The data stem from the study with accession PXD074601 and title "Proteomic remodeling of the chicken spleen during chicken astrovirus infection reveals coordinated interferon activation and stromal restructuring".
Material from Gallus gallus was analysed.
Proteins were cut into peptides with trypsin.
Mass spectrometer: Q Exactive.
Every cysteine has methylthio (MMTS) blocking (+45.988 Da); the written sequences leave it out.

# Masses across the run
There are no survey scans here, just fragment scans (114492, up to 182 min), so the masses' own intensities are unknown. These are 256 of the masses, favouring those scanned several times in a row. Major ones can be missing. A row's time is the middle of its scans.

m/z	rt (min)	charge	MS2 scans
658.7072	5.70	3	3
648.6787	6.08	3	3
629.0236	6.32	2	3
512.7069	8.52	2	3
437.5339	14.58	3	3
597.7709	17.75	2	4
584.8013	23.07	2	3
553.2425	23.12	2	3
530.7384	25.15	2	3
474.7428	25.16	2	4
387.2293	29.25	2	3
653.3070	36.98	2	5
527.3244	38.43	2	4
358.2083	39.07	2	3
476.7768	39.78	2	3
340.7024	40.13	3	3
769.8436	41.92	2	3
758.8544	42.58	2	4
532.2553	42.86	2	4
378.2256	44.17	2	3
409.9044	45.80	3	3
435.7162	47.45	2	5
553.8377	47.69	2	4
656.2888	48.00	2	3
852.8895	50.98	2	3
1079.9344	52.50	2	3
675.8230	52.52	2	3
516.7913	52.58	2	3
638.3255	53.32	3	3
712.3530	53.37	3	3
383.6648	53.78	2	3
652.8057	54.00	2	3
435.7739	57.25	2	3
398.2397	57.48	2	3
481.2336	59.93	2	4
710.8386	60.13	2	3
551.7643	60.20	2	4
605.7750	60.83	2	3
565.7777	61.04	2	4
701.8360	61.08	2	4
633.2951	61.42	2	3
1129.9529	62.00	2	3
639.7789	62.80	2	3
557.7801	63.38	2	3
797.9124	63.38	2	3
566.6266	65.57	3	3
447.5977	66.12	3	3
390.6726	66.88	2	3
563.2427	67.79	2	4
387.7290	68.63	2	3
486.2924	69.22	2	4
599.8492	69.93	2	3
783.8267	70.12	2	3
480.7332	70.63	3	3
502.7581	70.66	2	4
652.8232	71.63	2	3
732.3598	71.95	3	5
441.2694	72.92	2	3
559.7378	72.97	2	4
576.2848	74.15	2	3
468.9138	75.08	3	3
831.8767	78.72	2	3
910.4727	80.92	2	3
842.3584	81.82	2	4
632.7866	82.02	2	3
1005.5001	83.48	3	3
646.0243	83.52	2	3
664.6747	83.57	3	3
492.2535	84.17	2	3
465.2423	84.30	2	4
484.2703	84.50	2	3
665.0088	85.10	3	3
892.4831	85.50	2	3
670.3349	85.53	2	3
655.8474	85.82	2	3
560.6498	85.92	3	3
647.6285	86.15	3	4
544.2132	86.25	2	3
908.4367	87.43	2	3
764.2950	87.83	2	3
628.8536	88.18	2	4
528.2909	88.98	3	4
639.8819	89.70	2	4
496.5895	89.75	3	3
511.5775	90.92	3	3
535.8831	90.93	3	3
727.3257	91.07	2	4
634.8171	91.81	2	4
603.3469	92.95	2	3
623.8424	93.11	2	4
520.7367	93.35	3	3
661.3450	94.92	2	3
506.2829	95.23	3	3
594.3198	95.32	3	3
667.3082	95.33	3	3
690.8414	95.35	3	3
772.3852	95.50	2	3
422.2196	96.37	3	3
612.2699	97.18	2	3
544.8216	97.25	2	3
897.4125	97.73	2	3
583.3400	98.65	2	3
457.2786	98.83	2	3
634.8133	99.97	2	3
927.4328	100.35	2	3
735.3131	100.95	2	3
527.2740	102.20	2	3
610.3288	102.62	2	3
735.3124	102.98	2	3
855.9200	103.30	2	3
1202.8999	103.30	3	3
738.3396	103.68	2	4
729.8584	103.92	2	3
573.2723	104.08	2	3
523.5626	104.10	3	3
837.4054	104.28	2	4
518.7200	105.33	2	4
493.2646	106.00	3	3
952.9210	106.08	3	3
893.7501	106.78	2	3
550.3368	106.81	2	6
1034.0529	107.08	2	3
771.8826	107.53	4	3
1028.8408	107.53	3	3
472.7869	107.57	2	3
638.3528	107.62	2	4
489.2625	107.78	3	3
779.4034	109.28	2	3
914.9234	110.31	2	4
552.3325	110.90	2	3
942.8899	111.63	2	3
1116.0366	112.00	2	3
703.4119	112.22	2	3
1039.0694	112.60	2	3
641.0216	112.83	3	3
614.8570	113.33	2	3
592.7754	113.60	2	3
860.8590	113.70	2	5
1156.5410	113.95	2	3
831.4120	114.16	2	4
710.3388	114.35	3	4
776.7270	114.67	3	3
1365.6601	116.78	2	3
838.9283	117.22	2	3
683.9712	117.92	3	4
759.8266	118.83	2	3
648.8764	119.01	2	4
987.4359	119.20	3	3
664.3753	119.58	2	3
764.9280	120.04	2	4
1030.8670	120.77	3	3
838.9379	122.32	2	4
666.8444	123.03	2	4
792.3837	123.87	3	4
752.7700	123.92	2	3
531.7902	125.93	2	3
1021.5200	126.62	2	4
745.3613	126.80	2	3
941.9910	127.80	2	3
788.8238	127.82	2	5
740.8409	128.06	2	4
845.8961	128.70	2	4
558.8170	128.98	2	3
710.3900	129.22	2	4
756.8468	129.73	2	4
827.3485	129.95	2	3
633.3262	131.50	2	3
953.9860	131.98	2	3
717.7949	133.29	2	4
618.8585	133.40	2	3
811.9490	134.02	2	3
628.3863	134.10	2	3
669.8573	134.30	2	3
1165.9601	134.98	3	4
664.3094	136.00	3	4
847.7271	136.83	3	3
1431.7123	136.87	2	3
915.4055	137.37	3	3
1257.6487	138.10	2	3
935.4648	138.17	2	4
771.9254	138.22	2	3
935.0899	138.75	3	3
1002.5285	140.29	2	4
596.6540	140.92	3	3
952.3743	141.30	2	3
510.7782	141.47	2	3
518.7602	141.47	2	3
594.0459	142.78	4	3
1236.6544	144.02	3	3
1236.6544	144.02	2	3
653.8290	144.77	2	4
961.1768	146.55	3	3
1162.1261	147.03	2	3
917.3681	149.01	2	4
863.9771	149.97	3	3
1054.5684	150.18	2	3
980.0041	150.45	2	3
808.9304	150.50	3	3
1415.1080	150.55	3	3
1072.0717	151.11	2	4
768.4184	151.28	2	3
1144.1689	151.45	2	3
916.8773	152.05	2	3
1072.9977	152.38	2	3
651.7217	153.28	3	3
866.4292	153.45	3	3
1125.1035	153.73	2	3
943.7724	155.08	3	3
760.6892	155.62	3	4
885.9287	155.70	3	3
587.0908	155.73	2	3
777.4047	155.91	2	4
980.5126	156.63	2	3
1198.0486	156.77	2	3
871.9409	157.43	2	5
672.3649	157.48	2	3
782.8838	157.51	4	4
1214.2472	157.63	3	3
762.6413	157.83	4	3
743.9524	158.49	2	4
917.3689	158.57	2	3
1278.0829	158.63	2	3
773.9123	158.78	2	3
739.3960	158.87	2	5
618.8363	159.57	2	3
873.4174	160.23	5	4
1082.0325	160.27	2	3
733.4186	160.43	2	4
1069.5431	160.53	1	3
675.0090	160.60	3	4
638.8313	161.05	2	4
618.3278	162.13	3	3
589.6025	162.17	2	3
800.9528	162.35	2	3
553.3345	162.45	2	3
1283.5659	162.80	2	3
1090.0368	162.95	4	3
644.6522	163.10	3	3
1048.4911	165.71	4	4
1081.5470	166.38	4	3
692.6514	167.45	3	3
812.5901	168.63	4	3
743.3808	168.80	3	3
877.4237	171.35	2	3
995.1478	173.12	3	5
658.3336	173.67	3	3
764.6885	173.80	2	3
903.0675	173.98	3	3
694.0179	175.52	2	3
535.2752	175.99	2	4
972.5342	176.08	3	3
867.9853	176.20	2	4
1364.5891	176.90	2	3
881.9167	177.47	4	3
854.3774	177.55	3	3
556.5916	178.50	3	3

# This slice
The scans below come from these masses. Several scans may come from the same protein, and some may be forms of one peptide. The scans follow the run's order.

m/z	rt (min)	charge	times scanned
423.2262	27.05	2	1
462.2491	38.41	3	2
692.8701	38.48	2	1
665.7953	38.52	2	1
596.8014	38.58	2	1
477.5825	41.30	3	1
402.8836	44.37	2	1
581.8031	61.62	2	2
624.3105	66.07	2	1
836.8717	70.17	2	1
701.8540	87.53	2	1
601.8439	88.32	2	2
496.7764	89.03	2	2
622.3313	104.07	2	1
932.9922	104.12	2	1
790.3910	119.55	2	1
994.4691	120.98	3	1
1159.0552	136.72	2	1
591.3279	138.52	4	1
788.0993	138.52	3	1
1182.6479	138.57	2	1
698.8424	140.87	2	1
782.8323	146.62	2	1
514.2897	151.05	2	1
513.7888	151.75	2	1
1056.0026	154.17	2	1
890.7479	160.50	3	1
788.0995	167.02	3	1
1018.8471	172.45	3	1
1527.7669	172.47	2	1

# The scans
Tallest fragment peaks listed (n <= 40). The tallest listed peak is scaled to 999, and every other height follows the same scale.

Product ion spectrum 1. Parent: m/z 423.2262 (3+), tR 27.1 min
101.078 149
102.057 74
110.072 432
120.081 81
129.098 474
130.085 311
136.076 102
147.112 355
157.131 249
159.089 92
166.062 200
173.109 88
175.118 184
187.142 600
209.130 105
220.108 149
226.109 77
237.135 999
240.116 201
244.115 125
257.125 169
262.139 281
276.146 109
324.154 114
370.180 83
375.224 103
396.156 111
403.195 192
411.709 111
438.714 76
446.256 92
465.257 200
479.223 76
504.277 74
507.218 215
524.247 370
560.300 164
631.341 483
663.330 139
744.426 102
Interpretation: KEEHLANALDK (prob. 99%)
Assignments:
ion	m/z
E immonium	102.057
H immonium	110.072
y1-NH3	130.085
y1	147.112
ANA internal	257.125
y2	262.139
y3	375.224
b7-NH3 2+	403.195
b7 2+	411.709
b8-NH3 2+	438.714
y4	446.256
b4-NH3	507.218
b4	524.247
y5	560.300
y6	631.341
y7	744.426

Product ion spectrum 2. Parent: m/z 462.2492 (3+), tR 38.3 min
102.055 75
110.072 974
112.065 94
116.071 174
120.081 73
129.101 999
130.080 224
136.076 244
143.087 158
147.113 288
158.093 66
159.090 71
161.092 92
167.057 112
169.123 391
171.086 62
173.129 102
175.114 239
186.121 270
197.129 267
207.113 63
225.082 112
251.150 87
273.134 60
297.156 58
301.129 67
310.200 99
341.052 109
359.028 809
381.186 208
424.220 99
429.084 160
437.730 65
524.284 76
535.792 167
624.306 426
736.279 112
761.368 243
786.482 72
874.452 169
Interpretation: [Acetyl]-SGKPVLHYANTR (prob. 85%); anything else (prob. 15%)
Assignments:
ion	m/z
a1	102.055
H immonium	110.072
Y immonium	136.076
y1-NH3	158.093
b3-H2O	297.156
y6 2+	381.186
y7 2+	437.730
y9 2+	535.792
y5	624.306
y6	761.368
y7	874.452

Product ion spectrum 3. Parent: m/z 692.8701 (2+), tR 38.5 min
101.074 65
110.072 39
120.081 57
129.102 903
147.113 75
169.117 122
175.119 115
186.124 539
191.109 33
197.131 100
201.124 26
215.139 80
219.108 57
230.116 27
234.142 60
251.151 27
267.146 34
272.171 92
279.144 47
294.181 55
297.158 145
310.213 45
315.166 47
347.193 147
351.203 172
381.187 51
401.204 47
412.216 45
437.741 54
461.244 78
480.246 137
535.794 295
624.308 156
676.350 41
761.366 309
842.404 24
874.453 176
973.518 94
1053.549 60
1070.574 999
The same neutral mass as scan 2, in a different charge state and at about the same time. Shared peaks include that scan's y5, y6, y6 2+, y7 and y9 2+.
Interpretation: [Acetyl]-SGKPVLHYANTR (prob. 98%)
Assignments:
ion	m/z
H immonium	110.072
y1	175.119
GK internal	186.124
LH internal	251.151
b3-H2O	297.158
PVL internal	310.213
b3	315.166
y6 2+	381.187
b4	412.216
y4	461.244
y9 2+	535.794
y5	624.308
y6	761.366
y7	874.453
y8	973.518
y9-NH3	1053.549
y9	1070.574

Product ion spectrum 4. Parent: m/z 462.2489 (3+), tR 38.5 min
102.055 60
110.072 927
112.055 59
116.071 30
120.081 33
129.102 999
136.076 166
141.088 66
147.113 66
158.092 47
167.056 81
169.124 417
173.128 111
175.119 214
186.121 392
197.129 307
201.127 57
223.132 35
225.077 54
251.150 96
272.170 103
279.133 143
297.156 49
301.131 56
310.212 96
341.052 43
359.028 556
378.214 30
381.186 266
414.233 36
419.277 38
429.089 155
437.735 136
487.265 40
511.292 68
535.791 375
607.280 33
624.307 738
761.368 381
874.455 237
Same neutral mass as scan 3, at another charge and at about the same time. The peaks in common include scan 3's y1, y5, y6, y6 2+, y7 and y9 2+.
Interpretation: [Acetyl]-SGKPVLHYANTR (prob. 95%); SGK[Acetyl]PVLHYANTR (prob. 5%)
Same sequence; the site is what is uncertain.
Assignments (top candidate):
ion	m/z
a1	102.055
H immonium	110.072
Y immonium	136.076
y1-NH3	158.092
y1	175.119
PV internal	197.129
LH internal	251.150
b3-H2O	297.156
HY internal	301.131
PVL internal	310.212
y6 2+	381.186
y7 2+	437.735
y8 2+	487.265
b5	511.292
y9 2+	535.791
y5-NH3	607.280
y5	624.307
y6	761.368
y7	874.455

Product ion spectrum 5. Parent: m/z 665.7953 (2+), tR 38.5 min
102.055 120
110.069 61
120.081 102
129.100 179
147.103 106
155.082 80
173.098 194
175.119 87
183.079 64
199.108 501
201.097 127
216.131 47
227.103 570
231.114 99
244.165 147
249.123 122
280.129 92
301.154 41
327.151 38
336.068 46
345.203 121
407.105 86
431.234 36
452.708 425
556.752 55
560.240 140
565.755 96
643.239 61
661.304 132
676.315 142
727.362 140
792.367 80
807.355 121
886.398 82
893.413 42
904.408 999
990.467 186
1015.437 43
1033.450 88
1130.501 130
Interpretation: EAPEPMDTDTPK (prob. 99%)
Assignments:
ion	m/z
a1	102.055
TP internal	199.108
PE internal	227.103
y2	244.165
b3-H2O	280.129
y8 2+	452.708
y10-H2O 2+	556.752
y10 2+	565.755
y6	676.315
y7	807.355
y8-H2O	886.398
y8	904.408
y9-H2O	1015.437
y9	1033.450
y10	1130.501

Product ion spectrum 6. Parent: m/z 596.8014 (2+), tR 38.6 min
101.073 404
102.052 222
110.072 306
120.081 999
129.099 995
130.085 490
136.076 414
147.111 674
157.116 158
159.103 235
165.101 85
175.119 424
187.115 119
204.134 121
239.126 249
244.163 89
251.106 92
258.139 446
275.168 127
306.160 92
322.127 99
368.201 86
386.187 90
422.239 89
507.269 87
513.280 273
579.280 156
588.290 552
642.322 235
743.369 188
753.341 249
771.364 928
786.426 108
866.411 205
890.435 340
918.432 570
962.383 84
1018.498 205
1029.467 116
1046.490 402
Interpretation: QRLDEEFQK (prob. 99%)
Assignments:
ion	m/z
a1	101.073
F immonium	120.081
y1-NH3	130.085
y1	147.111
y2	275.168
b6 2+	386.187
y3	422.239
b4	513.280
prec-NH3 2+	588.290
b5	642.322
a6	743.369
b6	771.364
y7-H2O	890.435
b7	918.432
a8	1018.498
b8-NH3	1029.467
b8	1046.490

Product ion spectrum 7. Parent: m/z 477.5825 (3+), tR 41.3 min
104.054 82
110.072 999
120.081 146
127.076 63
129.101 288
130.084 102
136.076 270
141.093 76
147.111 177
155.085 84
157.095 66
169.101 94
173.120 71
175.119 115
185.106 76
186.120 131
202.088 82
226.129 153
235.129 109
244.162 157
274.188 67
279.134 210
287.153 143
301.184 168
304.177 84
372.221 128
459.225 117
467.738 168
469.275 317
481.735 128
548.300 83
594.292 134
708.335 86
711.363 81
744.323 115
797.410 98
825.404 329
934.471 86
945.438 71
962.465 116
Interpretation: FRPFYNHPAGPK (prob. 99%)
Assignments:
ion	m/z
H immonium	110.072
F immonium	120.081
y1-H2O	129.101
y1-NH3	130.084
Y immonium	136.076
y1	147.111
y2	244.162
b2-NH3	287.153
y3	301.184
b2	304.177
y4	372.221
y5	469.275
b7 2+	481.735
b4	548.300
b10 2+	594.292
b5	711.363
a6	797.410
b6	825.404
a7	934.471
b7-NH3	945.438
b7	962.465

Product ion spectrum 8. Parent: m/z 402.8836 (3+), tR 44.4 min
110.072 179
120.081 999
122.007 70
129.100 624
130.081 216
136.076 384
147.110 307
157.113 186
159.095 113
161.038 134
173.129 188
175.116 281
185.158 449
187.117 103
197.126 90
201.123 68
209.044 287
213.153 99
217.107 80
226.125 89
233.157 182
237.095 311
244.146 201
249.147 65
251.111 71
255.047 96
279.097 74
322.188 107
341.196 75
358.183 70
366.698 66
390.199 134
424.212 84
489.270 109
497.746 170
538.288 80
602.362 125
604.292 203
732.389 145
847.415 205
Interpretation: VLFDKDVNEK (prob. 99%)
Assignments:
ion	m/z
F immonium	120.081
y1	147.110
y6-NH3 2+	358.183
y6 2+	366.698
y3	390.199
y7 2+	424.212
y4	489.270
y8 2+	497.746
y5	604.292
y6	732.389
y7	847.415

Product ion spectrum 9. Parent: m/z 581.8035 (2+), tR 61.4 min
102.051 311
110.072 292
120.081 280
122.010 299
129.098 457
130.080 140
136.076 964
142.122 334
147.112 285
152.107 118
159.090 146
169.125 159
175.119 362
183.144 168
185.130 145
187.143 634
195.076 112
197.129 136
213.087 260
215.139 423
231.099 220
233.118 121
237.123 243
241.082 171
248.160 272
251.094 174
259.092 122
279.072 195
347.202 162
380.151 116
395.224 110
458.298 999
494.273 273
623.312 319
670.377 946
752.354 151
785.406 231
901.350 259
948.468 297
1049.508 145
Interpretation: LTYDPDPITK (prob. 99%)
Assignments:
ion	m/z
Y immonium	136.076
y1	147.112
a2	187.143
b2-H2O	197.129
DP internal	213.087
b2	215.139
y2	248.160
y4	458.298
y6	670.377
y7	785.406
y8	948.468
y9	1049.508

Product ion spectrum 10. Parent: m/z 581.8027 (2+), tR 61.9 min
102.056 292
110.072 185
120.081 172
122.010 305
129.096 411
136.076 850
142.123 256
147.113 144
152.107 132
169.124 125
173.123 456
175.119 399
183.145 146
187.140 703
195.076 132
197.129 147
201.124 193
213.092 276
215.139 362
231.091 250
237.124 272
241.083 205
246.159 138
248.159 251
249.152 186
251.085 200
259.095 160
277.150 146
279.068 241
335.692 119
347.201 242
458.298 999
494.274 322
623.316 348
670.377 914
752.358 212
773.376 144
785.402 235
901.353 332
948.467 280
The same precursor as scan 9. The peaks in common include that scan's b2, y1, y2, y4, y6, y7 and y8.
Interpretation: LTYDPDPITK (prob. 99%)
Assignments:
ion	m/z
Y immonium	136.076
y1	147.113
b2-H2O	197.129
b2	215.139
y2	248.159
y6 2+	335.692
y4	458.298
y6	670.377
y7	785.402
y8	948.467

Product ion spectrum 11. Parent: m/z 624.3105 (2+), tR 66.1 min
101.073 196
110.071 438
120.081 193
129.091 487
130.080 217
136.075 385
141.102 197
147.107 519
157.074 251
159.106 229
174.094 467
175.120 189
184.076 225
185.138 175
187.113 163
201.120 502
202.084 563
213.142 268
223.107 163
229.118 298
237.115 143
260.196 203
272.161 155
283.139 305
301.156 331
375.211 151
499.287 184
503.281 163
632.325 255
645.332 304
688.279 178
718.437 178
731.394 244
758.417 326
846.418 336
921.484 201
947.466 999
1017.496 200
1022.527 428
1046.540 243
Interpretation: NSVTDVEQDIK (prob. 99%)
Assignments:
ion	m/z
b2	202.084
y2	260.196
b3-H2O	283.139
b3	301.156
y4	503.281
y5	632.325
y6	731.394
y7	846.418
y8	947.466
y9	1046.540

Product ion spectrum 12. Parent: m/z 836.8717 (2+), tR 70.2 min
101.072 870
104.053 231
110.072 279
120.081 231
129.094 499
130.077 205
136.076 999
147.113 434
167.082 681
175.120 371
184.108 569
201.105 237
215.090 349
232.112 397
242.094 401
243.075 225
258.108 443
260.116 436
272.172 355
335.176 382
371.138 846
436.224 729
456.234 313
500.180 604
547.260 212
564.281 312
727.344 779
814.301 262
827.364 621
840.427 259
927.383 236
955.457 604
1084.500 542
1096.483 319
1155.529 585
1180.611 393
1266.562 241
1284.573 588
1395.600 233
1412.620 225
Interpretation: QMQEAEDIYQTGMK via the M+1 peak (prob. 99%)
Assignments:
ion	m/z
a1	101.072
M immonium	104.053
Y immonium	136.076
y1	147.113
a2	232.112
b2-H2O	242.094
QE internal	258.108
y3	335.176
b3-NH3	371.138
y4	436.224
b4-NH3	500.180
y5-NH3	547.260
y5	564.281
y6	727.344
b7-H2O	814.301
prec-H2O 2+	827.364
y7	840.427
b8-H2O	927.383
y8	955.457
y9	1084.500
y10	1155.529
y11-H2O	1266.562
y11	1284.573
y12-NH3	1395.600
y12	1412.620

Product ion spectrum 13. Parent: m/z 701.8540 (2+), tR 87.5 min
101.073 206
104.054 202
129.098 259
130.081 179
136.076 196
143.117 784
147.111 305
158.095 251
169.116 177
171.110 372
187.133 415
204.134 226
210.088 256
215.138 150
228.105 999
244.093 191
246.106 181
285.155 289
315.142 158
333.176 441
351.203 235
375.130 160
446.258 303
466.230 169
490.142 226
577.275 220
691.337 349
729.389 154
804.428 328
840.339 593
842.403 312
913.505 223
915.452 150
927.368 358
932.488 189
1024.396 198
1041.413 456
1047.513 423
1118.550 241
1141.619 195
Interpretation: GLNADQLNMLGEK (prob. 99%)
Assignments:
ion	m/z
M immonium	104.054
a2	143.117
y1	147.111
b2	171.110
b3	285.155
y3	333.176
y4	446.258
y6	691.337
y7	804.428
y8-NH3	915.452
y8	932.488
y9	1047.513
y10	1118.550
Looks chimeric with: GSTINSPCQDFGK/2 at m/z 700.30, with y2 204.134, b3 246.106, y3 351.203, y4 466.230, y7 840.339, y8 927.368, y9 1041.413

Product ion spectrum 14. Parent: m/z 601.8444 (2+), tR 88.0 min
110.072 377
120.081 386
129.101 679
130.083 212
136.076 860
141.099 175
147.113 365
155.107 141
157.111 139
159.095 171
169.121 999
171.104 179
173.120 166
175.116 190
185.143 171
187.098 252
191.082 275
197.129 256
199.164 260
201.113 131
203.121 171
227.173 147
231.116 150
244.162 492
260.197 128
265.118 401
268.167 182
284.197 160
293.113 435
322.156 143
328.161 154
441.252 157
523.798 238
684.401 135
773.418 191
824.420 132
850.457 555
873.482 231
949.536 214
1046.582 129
Interpretation: GVPVNYELALK (prob. 99%)
Assignments:
ion	m/z
a2	129.101
Y immonium	136.076
y1	147.113
y2	260.197
y9 2+	523.798
y8	949.536
y9	1046.582

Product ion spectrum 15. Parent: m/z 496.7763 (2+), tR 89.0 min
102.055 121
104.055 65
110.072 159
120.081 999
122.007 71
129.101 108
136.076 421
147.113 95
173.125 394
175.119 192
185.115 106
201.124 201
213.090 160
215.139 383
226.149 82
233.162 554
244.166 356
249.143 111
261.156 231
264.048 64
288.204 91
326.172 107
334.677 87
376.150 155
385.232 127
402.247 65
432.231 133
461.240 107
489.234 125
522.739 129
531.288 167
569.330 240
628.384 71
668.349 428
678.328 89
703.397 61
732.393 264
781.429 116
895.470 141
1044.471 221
Interpretation: FLYPDIPK (prob. 95%)
Assignments:
ion	m/z
F immonium	120.081
y1-H2O	129.101
Y immonium	136.076
y1	147.113
a2	233.162
y2	244.166
b2	261.156
PDI internal	326.172
YPD internal	376.150
LYPD internal	489.234
y5	569.330
y6	732.393

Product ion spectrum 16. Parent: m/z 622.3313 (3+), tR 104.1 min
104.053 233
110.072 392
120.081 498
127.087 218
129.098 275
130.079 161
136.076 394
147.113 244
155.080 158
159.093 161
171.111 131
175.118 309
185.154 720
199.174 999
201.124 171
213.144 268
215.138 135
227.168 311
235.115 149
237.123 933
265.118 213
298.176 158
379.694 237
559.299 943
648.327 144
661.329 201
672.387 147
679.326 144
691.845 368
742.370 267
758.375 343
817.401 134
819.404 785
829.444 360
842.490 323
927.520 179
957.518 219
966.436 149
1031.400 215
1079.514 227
Interpretation: LLGPTSGGSHDGLIPWTR via the M+1 peak (prob. 99%)
Assignments:
ion	m/z
H immonium	110.072
W immonium	159.093
y1	175.118
y4	559.299
y12 2+	648.327
y5	672.387
y13 2+	691.845
y14 2+	742.370
y16 2+	819.404
y7	842.490
y8	957.518
b12	1079.514

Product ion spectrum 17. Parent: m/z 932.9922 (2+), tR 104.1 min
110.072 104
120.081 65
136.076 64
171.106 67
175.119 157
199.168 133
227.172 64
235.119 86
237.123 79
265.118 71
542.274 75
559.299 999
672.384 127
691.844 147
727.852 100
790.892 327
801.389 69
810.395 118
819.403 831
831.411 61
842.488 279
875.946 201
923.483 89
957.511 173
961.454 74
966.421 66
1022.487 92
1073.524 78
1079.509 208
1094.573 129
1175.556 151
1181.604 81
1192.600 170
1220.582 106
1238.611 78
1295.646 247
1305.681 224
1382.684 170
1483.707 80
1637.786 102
Interpretation: LLGPTSGGSHDGLIPWTR via the M+1 peak (prob. 99%)
Assignments:
ion	m/z
H immonium	110.072
y1	175.119
b2	227.172
y4-NH3	542.274
y4	559.299
y5	672.384
y13 2+	691.844
y15 2+	790.892
y16-H2O 2+	810.395
y16 2+	819.403
y7	842.488
y17 2+	875.946
prec-H2O 2+	923.483
y8	957.511
b11	1022.487
b12	1079.509
y9	1094.573
y10	1181.604
b13	1192.600
y11	1238.611
y12	1295.646
b14	1305.681
y13	1382.684
y14	1483.707
y16	1637.786

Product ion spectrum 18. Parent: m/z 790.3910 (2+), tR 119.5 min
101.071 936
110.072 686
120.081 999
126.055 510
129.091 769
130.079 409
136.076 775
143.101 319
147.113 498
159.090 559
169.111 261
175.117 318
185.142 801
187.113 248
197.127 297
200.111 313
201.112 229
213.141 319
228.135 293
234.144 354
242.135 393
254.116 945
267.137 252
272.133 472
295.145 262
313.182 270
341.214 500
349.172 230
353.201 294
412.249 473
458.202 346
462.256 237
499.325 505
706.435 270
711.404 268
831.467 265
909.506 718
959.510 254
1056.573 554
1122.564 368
Interpretation: [Acetyl]-TQWYQLQQLDSK (prob. 99%)
Assignments:
ion	m/z
Q immonium	101.071
Y immonium	136.076
y1	147.113
W immonium	159.090
y2	234.144
b2-H2O	254.116
y3	349.172
b3	458.202
y4	462.256
y7	831.467
y8	959.510
y9	1122.564

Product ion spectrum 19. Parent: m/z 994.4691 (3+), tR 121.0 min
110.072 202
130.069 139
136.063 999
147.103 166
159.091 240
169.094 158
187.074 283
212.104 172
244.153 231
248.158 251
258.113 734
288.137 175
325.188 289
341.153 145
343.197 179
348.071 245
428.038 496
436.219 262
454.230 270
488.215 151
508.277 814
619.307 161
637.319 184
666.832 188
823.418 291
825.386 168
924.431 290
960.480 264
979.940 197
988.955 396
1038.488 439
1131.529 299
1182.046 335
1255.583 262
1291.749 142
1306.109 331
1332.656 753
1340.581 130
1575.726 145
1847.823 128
Interpretation: EGAITFTWVEGSQNEPQFHSVEPYTK (prob. 99%)
Assignments:
ion	m/z
H immonium	110.072
W immonium	159.091
b2	187.074
y2	248.158
GAIT internal	343.197
b5-H2O	454.230
y4	508.277
b6	619.307
y5	637.319
y11 2+	666.832
y7	823.418
y16 2+	924.431
y8	960.480
y17-H2O 2+	979.940
y17 2+	988.955
y18 2+	1038.488
y19 2+	1131.529
y20 2+	1182.046
y21 2+	1255.583
y22 2+	1306.109
y11	1332.656
y13	1575.726

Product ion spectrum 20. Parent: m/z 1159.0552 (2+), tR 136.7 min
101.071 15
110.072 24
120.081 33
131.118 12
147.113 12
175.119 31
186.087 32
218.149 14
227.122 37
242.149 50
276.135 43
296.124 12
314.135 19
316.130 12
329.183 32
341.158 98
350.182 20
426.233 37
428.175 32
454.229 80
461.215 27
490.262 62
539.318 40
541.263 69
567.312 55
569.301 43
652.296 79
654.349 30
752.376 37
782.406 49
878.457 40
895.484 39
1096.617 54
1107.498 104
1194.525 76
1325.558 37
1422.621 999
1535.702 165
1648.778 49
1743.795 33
Interpretation: LQSPENLLPMSPEEFDEVSR (prob. 99%)
Assignments:
ion	m/z
Q immonium	101.071
F immonium	120.081
y1	175.119
b2	242.149
SPE-H2O internal	296.124
SPE internal	314.135
PMS internal	316.130
b3	329.183
b4	426.233
SPEN internal	428.175
PENL internal	454.229
y4	490.262
PENLL internal	567.312
b6-NH3	652.296
b7	782.406
b8-NH3	878.457
b8	895.484
y9	1107.498
y10	1194.525
y11	1325.558
y12	1422.621
y13	1535.702
y14	1648.778

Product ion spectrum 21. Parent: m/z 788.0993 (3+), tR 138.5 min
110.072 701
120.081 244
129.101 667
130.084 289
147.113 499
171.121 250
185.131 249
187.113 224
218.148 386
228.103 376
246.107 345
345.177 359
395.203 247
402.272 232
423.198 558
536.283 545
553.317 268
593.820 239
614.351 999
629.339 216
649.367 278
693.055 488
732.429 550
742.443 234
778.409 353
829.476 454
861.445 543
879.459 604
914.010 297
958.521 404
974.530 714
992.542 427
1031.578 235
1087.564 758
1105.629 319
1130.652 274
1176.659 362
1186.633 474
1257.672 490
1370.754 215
Interpretation: ADVHLLETILAVEESKPDALAK (prob. 99%)
Assignments:
ion	m/z
H immonium	110.072
y1-H2O	129.101
y1-NH3	130.084
y1	147.113
y2	218.148
ESK internal	345.177
a4	395.203
y4	402.272
b4	423.198
b5	536.283
b10 2+	553.317
y11 2+	593.820
y6	614.351
y12 2+	629.339
b6	649.367
y19 3+	693.055
y7	742.443
b7	778.409
y8	829.476
b8-H2O	861.445
b8	879.459
y17 2+	914.010
y9	958.521
b9-H2O	974.530
b9	992.542
y10	1087.564
b10	1105.629
b11	1176.659
y11	1186.633
y12	1257.672
y13	1370.754

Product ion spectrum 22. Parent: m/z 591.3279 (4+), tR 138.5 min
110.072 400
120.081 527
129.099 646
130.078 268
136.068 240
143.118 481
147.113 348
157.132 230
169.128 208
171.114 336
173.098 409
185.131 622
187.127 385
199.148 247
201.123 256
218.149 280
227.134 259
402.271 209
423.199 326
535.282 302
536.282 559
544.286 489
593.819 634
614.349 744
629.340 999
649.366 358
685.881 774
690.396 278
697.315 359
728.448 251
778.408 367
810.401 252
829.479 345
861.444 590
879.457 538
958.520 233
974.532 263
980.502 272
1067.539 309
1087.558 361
Same neutral mass as scan 21, at another charge and at about the same time. Shared peaks include that scan's y2, y4, y6, y8, y9, y10, y11 2+ and y12 2+.
Interpretation: ADVHLLETILAVEESKPDALAK (prob. 99%)
Assignments:
ion	m/z
H immonium	110.072
AV-CO internal	143.118
y1	147.113
AV internal	171.114
y2-NH3	201.123
y2	218.149
y4	402.271
b4	423.199
y10-H2O 2+	535.282
b5	536.282
y10 2+	544.286
y11 2+	593.819
y6	614.349
y12 2+	629.340
b6	649.366
y13 2+	685.881
b7	778.408
y8	829.479
b8-H2O	861.444
b8	879.457
y9	958.520
b9-H2O	974.532
y10	1087.558

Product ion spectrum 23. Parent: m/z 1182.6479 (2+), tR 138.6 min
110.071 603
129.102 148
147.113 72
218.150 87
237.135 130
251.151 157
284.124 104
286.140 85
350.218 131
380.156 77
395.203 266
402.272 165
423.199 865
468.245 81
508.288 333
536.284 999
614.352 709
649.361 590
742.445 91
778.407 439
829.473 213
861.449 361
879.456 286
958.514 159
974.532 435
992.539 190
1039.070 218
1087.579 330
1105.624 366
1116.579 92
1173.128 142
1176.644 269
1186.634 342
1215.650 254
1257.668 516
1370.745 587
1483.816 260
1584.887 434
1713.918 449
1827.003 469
Interpretation: ADVHLLETILAVEESKPDALAK via the M+2 peak (prob. 99%)
Assignments:
ion	m/z
H immonium	110.071
y1-H2O	129.102
y1	147.113
y2	218.150
VH internal	237.135
HL internal	251.151
PDA internal	284.124
b3	286.140
VHL internal	350.218
a4	395.203
y4	402.272
b4	423.199
PDALA internal	468.245
a5	508.288
b5	536.284
y6	614.352
b6	649.361
y7	742.445
b7	778.407
y8	829.473
b8-H2O	861.449
b8	879.456
y9	958.514
b9-H2O	974.532
b9	992.539
y19 2+	1039.070
y10	1087.579
b10	1105.624
prec-NH3 2+	1173.128
b11	1176.644
y11	1186.634
y12	1257.668
y13	1370.745
y14	1483.816
y15	1584.887
y16	1713.918
y17	1827.003

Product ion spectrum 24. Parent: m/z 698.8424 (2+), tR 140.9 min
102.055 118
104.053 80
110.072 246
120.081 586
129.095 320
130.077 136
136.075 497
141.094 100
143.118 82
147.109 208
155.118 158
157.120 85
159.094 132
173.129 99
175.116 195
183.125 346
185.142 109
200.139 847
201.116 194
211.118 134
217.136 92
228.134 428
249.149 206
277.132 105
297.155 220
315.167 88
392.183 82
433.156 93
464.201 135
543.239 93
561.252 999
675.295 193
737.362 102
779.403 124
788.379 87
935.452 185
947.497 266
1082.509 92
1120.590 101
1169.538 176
Interpretation: NLSFFLNPPCAK (prob. 99%)
Assignments:
ion	m/z
F immonium	120.081
a2	200.139
b2	228.134
b3-H2O	297.155
b3	315.167
y4	464.201
y5	561.252
y6	675.295
y7	788.379
y8	935.452
y9	1082.509
y10	1169.538

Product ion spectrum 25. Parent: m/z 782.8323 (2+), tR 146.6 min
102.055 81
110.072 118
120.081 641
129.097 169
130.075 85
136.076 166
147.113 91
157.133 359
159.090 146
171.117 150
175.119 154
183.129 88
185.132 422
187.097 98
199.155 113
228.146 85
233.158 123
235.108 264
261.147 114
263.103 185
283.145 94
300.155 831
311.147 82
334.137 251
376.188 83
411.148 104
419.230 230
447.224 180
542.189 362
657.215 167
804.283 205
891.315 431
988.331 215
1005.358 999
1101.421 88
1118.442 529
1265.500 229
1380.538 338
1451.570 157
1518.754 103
Interpretation: IADFLNSFDMSCR (prob. 99%)
Assignments:
ion	m/z
F immonium	120.081
a2	157.133
y1	175.119
SF internal	235.108
DF internal	263.103
b3	300.155
ADF internal	334.137
DFL internal	376.188
y3	411.148
a4	419.230
b4	447.224
y4	542.189
y5	657.215
y6	804.283
y7	891.315
y8-NH3	988.331
y8	1005.358
y9-NH3	1101.421
y9	1118.442
y10	1265.500
y11	1380.538
y12	1451.570

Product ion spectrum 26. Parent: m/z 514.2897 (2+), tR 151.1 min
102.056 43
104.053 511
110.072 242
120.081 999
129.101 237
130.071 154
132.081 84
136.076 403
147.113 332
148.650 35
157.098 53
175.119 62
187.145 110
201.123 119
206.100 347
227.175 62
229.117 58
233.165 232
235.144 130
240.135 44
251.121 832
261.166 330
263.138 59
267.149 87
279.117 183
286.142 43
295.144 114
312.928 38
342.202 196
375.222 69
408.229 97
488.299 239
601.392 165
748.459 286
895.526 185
Interpretation: MFFLLDIK via the M+1 peak (prob. 99%)
Assignments:
ion	m/z
M immonium	104.053
F immonium	120.081
y1-H2O	129.101
y1	147.113
LD-CO internal	201.123
LL internal	227.175
LD internal	229.117
a2	251.121
FF-CO internal	267.149
b2	279.117
FF internal	295.144
LLD internal	342.202
y3	375.222
FFL internal	408.229
y4	488.299
y5	601.392
y6	748.459
y7	895.526

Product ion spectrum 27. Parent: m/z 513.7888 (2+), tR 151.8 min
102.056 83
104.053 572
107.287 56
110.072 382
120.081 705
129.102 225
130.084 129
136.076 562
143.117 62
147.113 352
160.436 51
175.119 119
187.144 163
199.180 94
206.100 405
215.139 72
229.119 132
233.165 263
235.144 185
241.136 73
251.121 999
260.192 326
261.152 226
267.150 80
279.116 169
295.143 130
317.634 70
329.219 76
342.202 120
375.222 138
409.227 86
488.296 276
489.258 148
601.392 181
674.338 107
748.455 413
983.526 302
Interpretation: MFFLLDIK (prob. 75%); anything else (prob. 25%)
Assignments:
ion	m/z
M immonium	104.053
F immonium	120.081
y1-H2O	129.102
y1-NH3	130.084
y1	147.113
LD internal	229.119
a2	251.121
FF-CO internal	267.150
b2	279.116
FF internal	295.143
LLD internal	342.202
y3	375.222
y5	601.392
y6	748.455

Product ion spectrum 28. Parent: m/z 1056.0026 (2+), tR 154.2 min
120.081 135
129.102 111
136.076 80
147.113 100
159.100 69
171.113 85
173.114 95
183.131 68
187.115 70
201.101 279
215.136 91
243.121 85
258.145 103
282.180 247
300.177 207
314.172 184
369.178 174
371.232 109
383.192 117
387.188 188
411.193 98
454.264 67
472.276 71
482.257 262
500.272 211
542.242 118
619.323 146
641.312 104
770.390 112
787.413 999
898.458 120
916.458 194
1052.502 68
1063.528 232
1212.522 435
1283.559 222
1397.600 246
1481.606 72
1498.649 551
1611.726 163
Interpretation: no peptide assigned

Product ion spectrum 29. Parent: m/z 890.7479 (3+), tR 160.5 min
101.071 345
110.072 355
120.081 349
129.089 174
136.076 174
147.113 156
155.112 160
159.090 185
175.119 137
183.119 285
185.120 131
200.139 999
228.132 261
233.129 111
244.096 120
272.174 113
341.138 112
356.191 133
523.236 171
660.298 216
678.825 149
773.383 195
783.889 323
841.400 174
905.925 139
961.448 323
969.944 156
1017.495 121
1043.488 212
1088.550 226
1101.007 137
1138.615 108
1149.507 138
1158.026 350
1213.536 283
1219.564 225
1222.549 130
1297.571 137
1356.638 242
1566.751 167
Interpretation: NLQDNFQEDPIHMAMIIHNCLK (prob. 99%)
Assignments:
ion	m/z
Q immonium	101.071
H immonium	110.072
F immonium	120.081
y1	147.113
a2	200.139
b2	228.132
b3	356.191
y4	523.236
y5	660.298
y11 2+	678.825
y6	773.383
y13 2+	783.889
y14 2+	841.400
y15 2+	905.925
y16-NH3 2+	961.448
y16 2+	969.944
y8	1017.495
y17 2+	1043.488
y9	1088.550
y19-NH3 2+	1149.507
y19 2+	1158.026
y20-NH3 2+	1213.536
y10	1219.564
b11-NH3	1297.571
y11	1356.638
y13	1566.751

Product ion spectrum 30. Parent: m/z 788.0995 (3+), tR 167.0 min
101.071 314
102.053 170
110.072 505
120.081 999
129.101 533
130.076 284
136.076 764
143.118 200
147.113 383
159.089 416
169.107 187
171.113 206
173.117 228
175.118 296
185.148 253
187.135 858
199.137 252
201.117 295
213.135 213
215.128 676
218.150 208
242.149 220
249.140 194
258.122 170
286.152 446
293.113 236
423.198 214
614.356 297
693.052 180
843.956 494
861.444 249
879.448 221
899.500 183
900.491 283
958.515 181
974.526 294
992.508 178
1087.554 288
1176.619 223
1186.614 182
Same precursor as scan 21, but 28 min later. The peaks in common include scan 21's b8, y1, y2, y6, y9, y10, y11 and y19 3+.
Interpretation: ADVHLLETILAVEESKPDALAK (prob. 90%)
Assignments:
ion	m/z
H immonium	110.072
y1-H2O	129.101
y1	147.113
y2	218.150
b4	423.198
y6	614.356
y19 3+	693.052
b8-H2O	861.444
b8	879.448
y9	958.515
b9-H2O	974.526
y10	1087.554
y11	1186.614

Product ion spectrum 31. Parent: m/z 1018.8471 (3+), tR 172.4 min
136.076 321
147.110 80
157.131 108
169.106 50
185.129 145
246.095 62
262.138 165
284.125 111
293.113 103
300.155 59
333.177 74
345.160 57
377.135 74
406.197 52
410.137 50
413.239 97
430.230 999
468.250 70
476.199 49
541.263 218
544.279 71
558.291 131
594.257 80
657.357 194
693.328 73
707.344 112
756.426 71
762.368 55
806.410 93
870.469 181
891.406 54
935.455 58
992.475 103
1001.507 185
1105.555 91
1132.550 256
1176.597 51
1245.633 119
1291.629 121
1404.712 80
Interpretation: ALIDMYVEGLADLYELIMMNVVQPADK (prob. 99%)
Assignments:
ion	m/z
Y immonium	136.076
b2	185.129
y2	262.138
PAD internal	284.125
YE internal	293.113
EGL internal	300.155
y3	333.177
MNV internal	345.160
LYE internal	406.197
DMY internal	410.137
b4	413.239
y4	430.230
MMNV internal	476.199
y5-NH3	541.263
b5	544.279
y5	558.291
y6	657.357
b6	707.344
y7	756.426
b7	806.410
y8	870.469
b8	935.455
b9	992.475
y9	1001.507
b10	1105.555
y10	1132.550
b11	1176.597
y11	1245.633
b12	1291.629
b13	1404.712

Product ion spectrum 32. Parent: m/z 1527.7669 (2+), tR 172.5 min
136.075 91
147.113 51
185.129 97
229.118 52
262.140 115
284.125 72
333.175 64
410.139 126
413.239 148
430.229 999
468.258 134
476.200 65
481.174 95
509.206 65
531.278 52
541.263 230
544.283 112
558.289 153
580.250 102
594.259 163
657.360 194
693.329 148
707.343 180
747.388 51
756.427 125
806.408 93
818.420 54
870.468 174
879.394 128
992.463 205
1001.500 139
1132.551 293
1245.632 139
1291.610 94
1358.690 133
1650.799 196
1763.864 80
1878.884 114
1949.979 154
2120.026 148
Same neutral mass as scan 31, at another charge and at about the same time. The peaks in common include that scan's y4, y5, y6, y7, y8, y9, y10 and y11.
Interpretation: ALIDMYVEGLADLYELIMMNVVQPADK (prob. 99%)
Assignments:
ion	m/z
Y immonium	136.075
y1	147.113
b2	185.129
ID internal	229.118
y2	262.140
PAD internal	284.125
y3	333.175
DMY internal	410.139
b4	413.239
y4	430.229
MMNV internal	476.200
DMYV internal	509.206
y5-NH3	541.263
b5	544.283
y5	558.289
y6	657.360
b6	707.343
y7	756.427
b7	806.408
y8	870.468
b9	992.463
y9	1001.500
y10	1132.551
y11	1245.632
b12	1291.610
y12	1358.690
y14	1650.799
y17	1949.979

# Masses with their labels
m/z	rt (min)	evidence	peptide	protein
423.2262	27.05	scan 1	KEEHLANALDK	Glutathione S-transferase (Q08392)
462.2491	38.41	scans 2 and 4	[Acetyl]-SGKPVLHYANTR (site uncertain)	Glutathione S-transferase (Q08392)
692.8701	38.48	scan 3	[Acetyl]-SGKPVLHYANTR	Glutathione S-transferase (Q08392)
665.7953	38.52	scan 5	EAPEPMDTDTPK	STAT1
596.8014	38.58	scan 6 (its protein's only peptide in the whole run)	QRLDEEFQK	PRKRIP1 (rests on one peptide)
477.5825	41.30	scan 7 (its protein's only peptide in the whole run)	FRPFYNHPAGPK	MPC2 (rests on one peptide)
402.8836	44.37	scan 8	VLFDKDVNEK	STAT1
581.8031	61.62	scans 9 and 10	LTYDPDPITK	STAT1
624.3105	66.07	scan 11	NSVTDVEQDIK	STAT1
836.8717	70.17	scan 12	QMQEAEDIYQTGMK via the M+1 peak	SEL1L
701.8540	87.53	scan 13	GLNADQLNMLGEK	STAT1
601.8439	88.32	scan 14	GVPVNYELALK	SEL1L
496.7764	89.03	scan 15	FLYPDIPK	STAT1
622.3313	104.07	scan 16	LLGPTSGGSHDGLIPWTR via the M+1 peak	STAT1
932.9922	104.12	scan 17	LLGPTSGGSHDGLIPWTR via the M+1 peak	STAT1
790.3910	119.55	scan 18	[Acetyl]-TQWYQLQQLDSK	STAT1
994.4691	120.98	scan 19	EGAITFTWVEGSQNEPQFHSVEPYTK	STAT1
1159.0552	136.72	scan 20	LQSPENLLPMSPEEFDEVSR	STAT1
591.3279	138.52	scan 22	ADVHLLETILAVEESKPDALAK	Glutathione S-transferase (Q08392)
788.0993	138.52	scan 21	ADVHLLETILAVEESKPDALAK	Glutathione S-transferase (Q08392)
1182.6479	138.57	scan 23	ADVHLLETILAVEESKPDALAK via the M+2 peak	Glutathione S-transferase (Q08392)
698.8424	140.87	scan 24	NLSFFLNPPCAK	STAT1
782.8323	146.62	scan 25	IADFLNSFDMSCR	FANCD2
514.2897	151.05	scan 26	MFFLLDIK via the M+1 peak	STAT1
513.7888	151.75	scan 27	MFFLLDIK (uncertain)	STAT1, if the peptide is right
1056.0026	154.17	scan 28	not assigned	-
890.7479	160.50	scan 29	NLQDNFQEDPIHMAMIIHNCLK	STAT1
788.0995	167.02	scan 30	ADVHLLETILAVEESKPDALAK	Glutathione S-transferase (Q08392)
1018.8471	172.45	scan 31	ALIDMYVEGLADLYELIMMNVVQPADK	Glutathione S-transferase (Q08392)
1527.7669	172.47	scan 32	ALIDMYVEGLADLYELIMMNVVQPADK	Glutathione S-transferase (Q08392)

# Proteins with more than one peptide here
- Scans 1, 2, 3, 4, 21, 22, 23, 30, 31 and 32: 4 peptides of Glutathione S-transferase (Q08392). These scans cover residues 2-13, 90-127 and 156-177 of its 221 residues.
- Scans 5, 8, 9, 10, 11, 13, 15, 16, 17, 18, 19, 20, 24, 26 and 29: 13 peptides of Signal transducer and activator of transcription (STAT1, A0A8V0YP10). These scans cover residues 28-39, 115-136, 179-189, 230-237, 315-324, 390-399, 511-522, 541-571, 639-664, 694-701, 714-725 and 745-764 of its 781 residues. Scan 27 may belong here too.
- Scans 12 and 14: 2 peptides of Protein sel-1 homolog 1 (SEL1L, A0A8V0XTH6). These scans cover residues 177-190 and 437-447 of its 768 residues.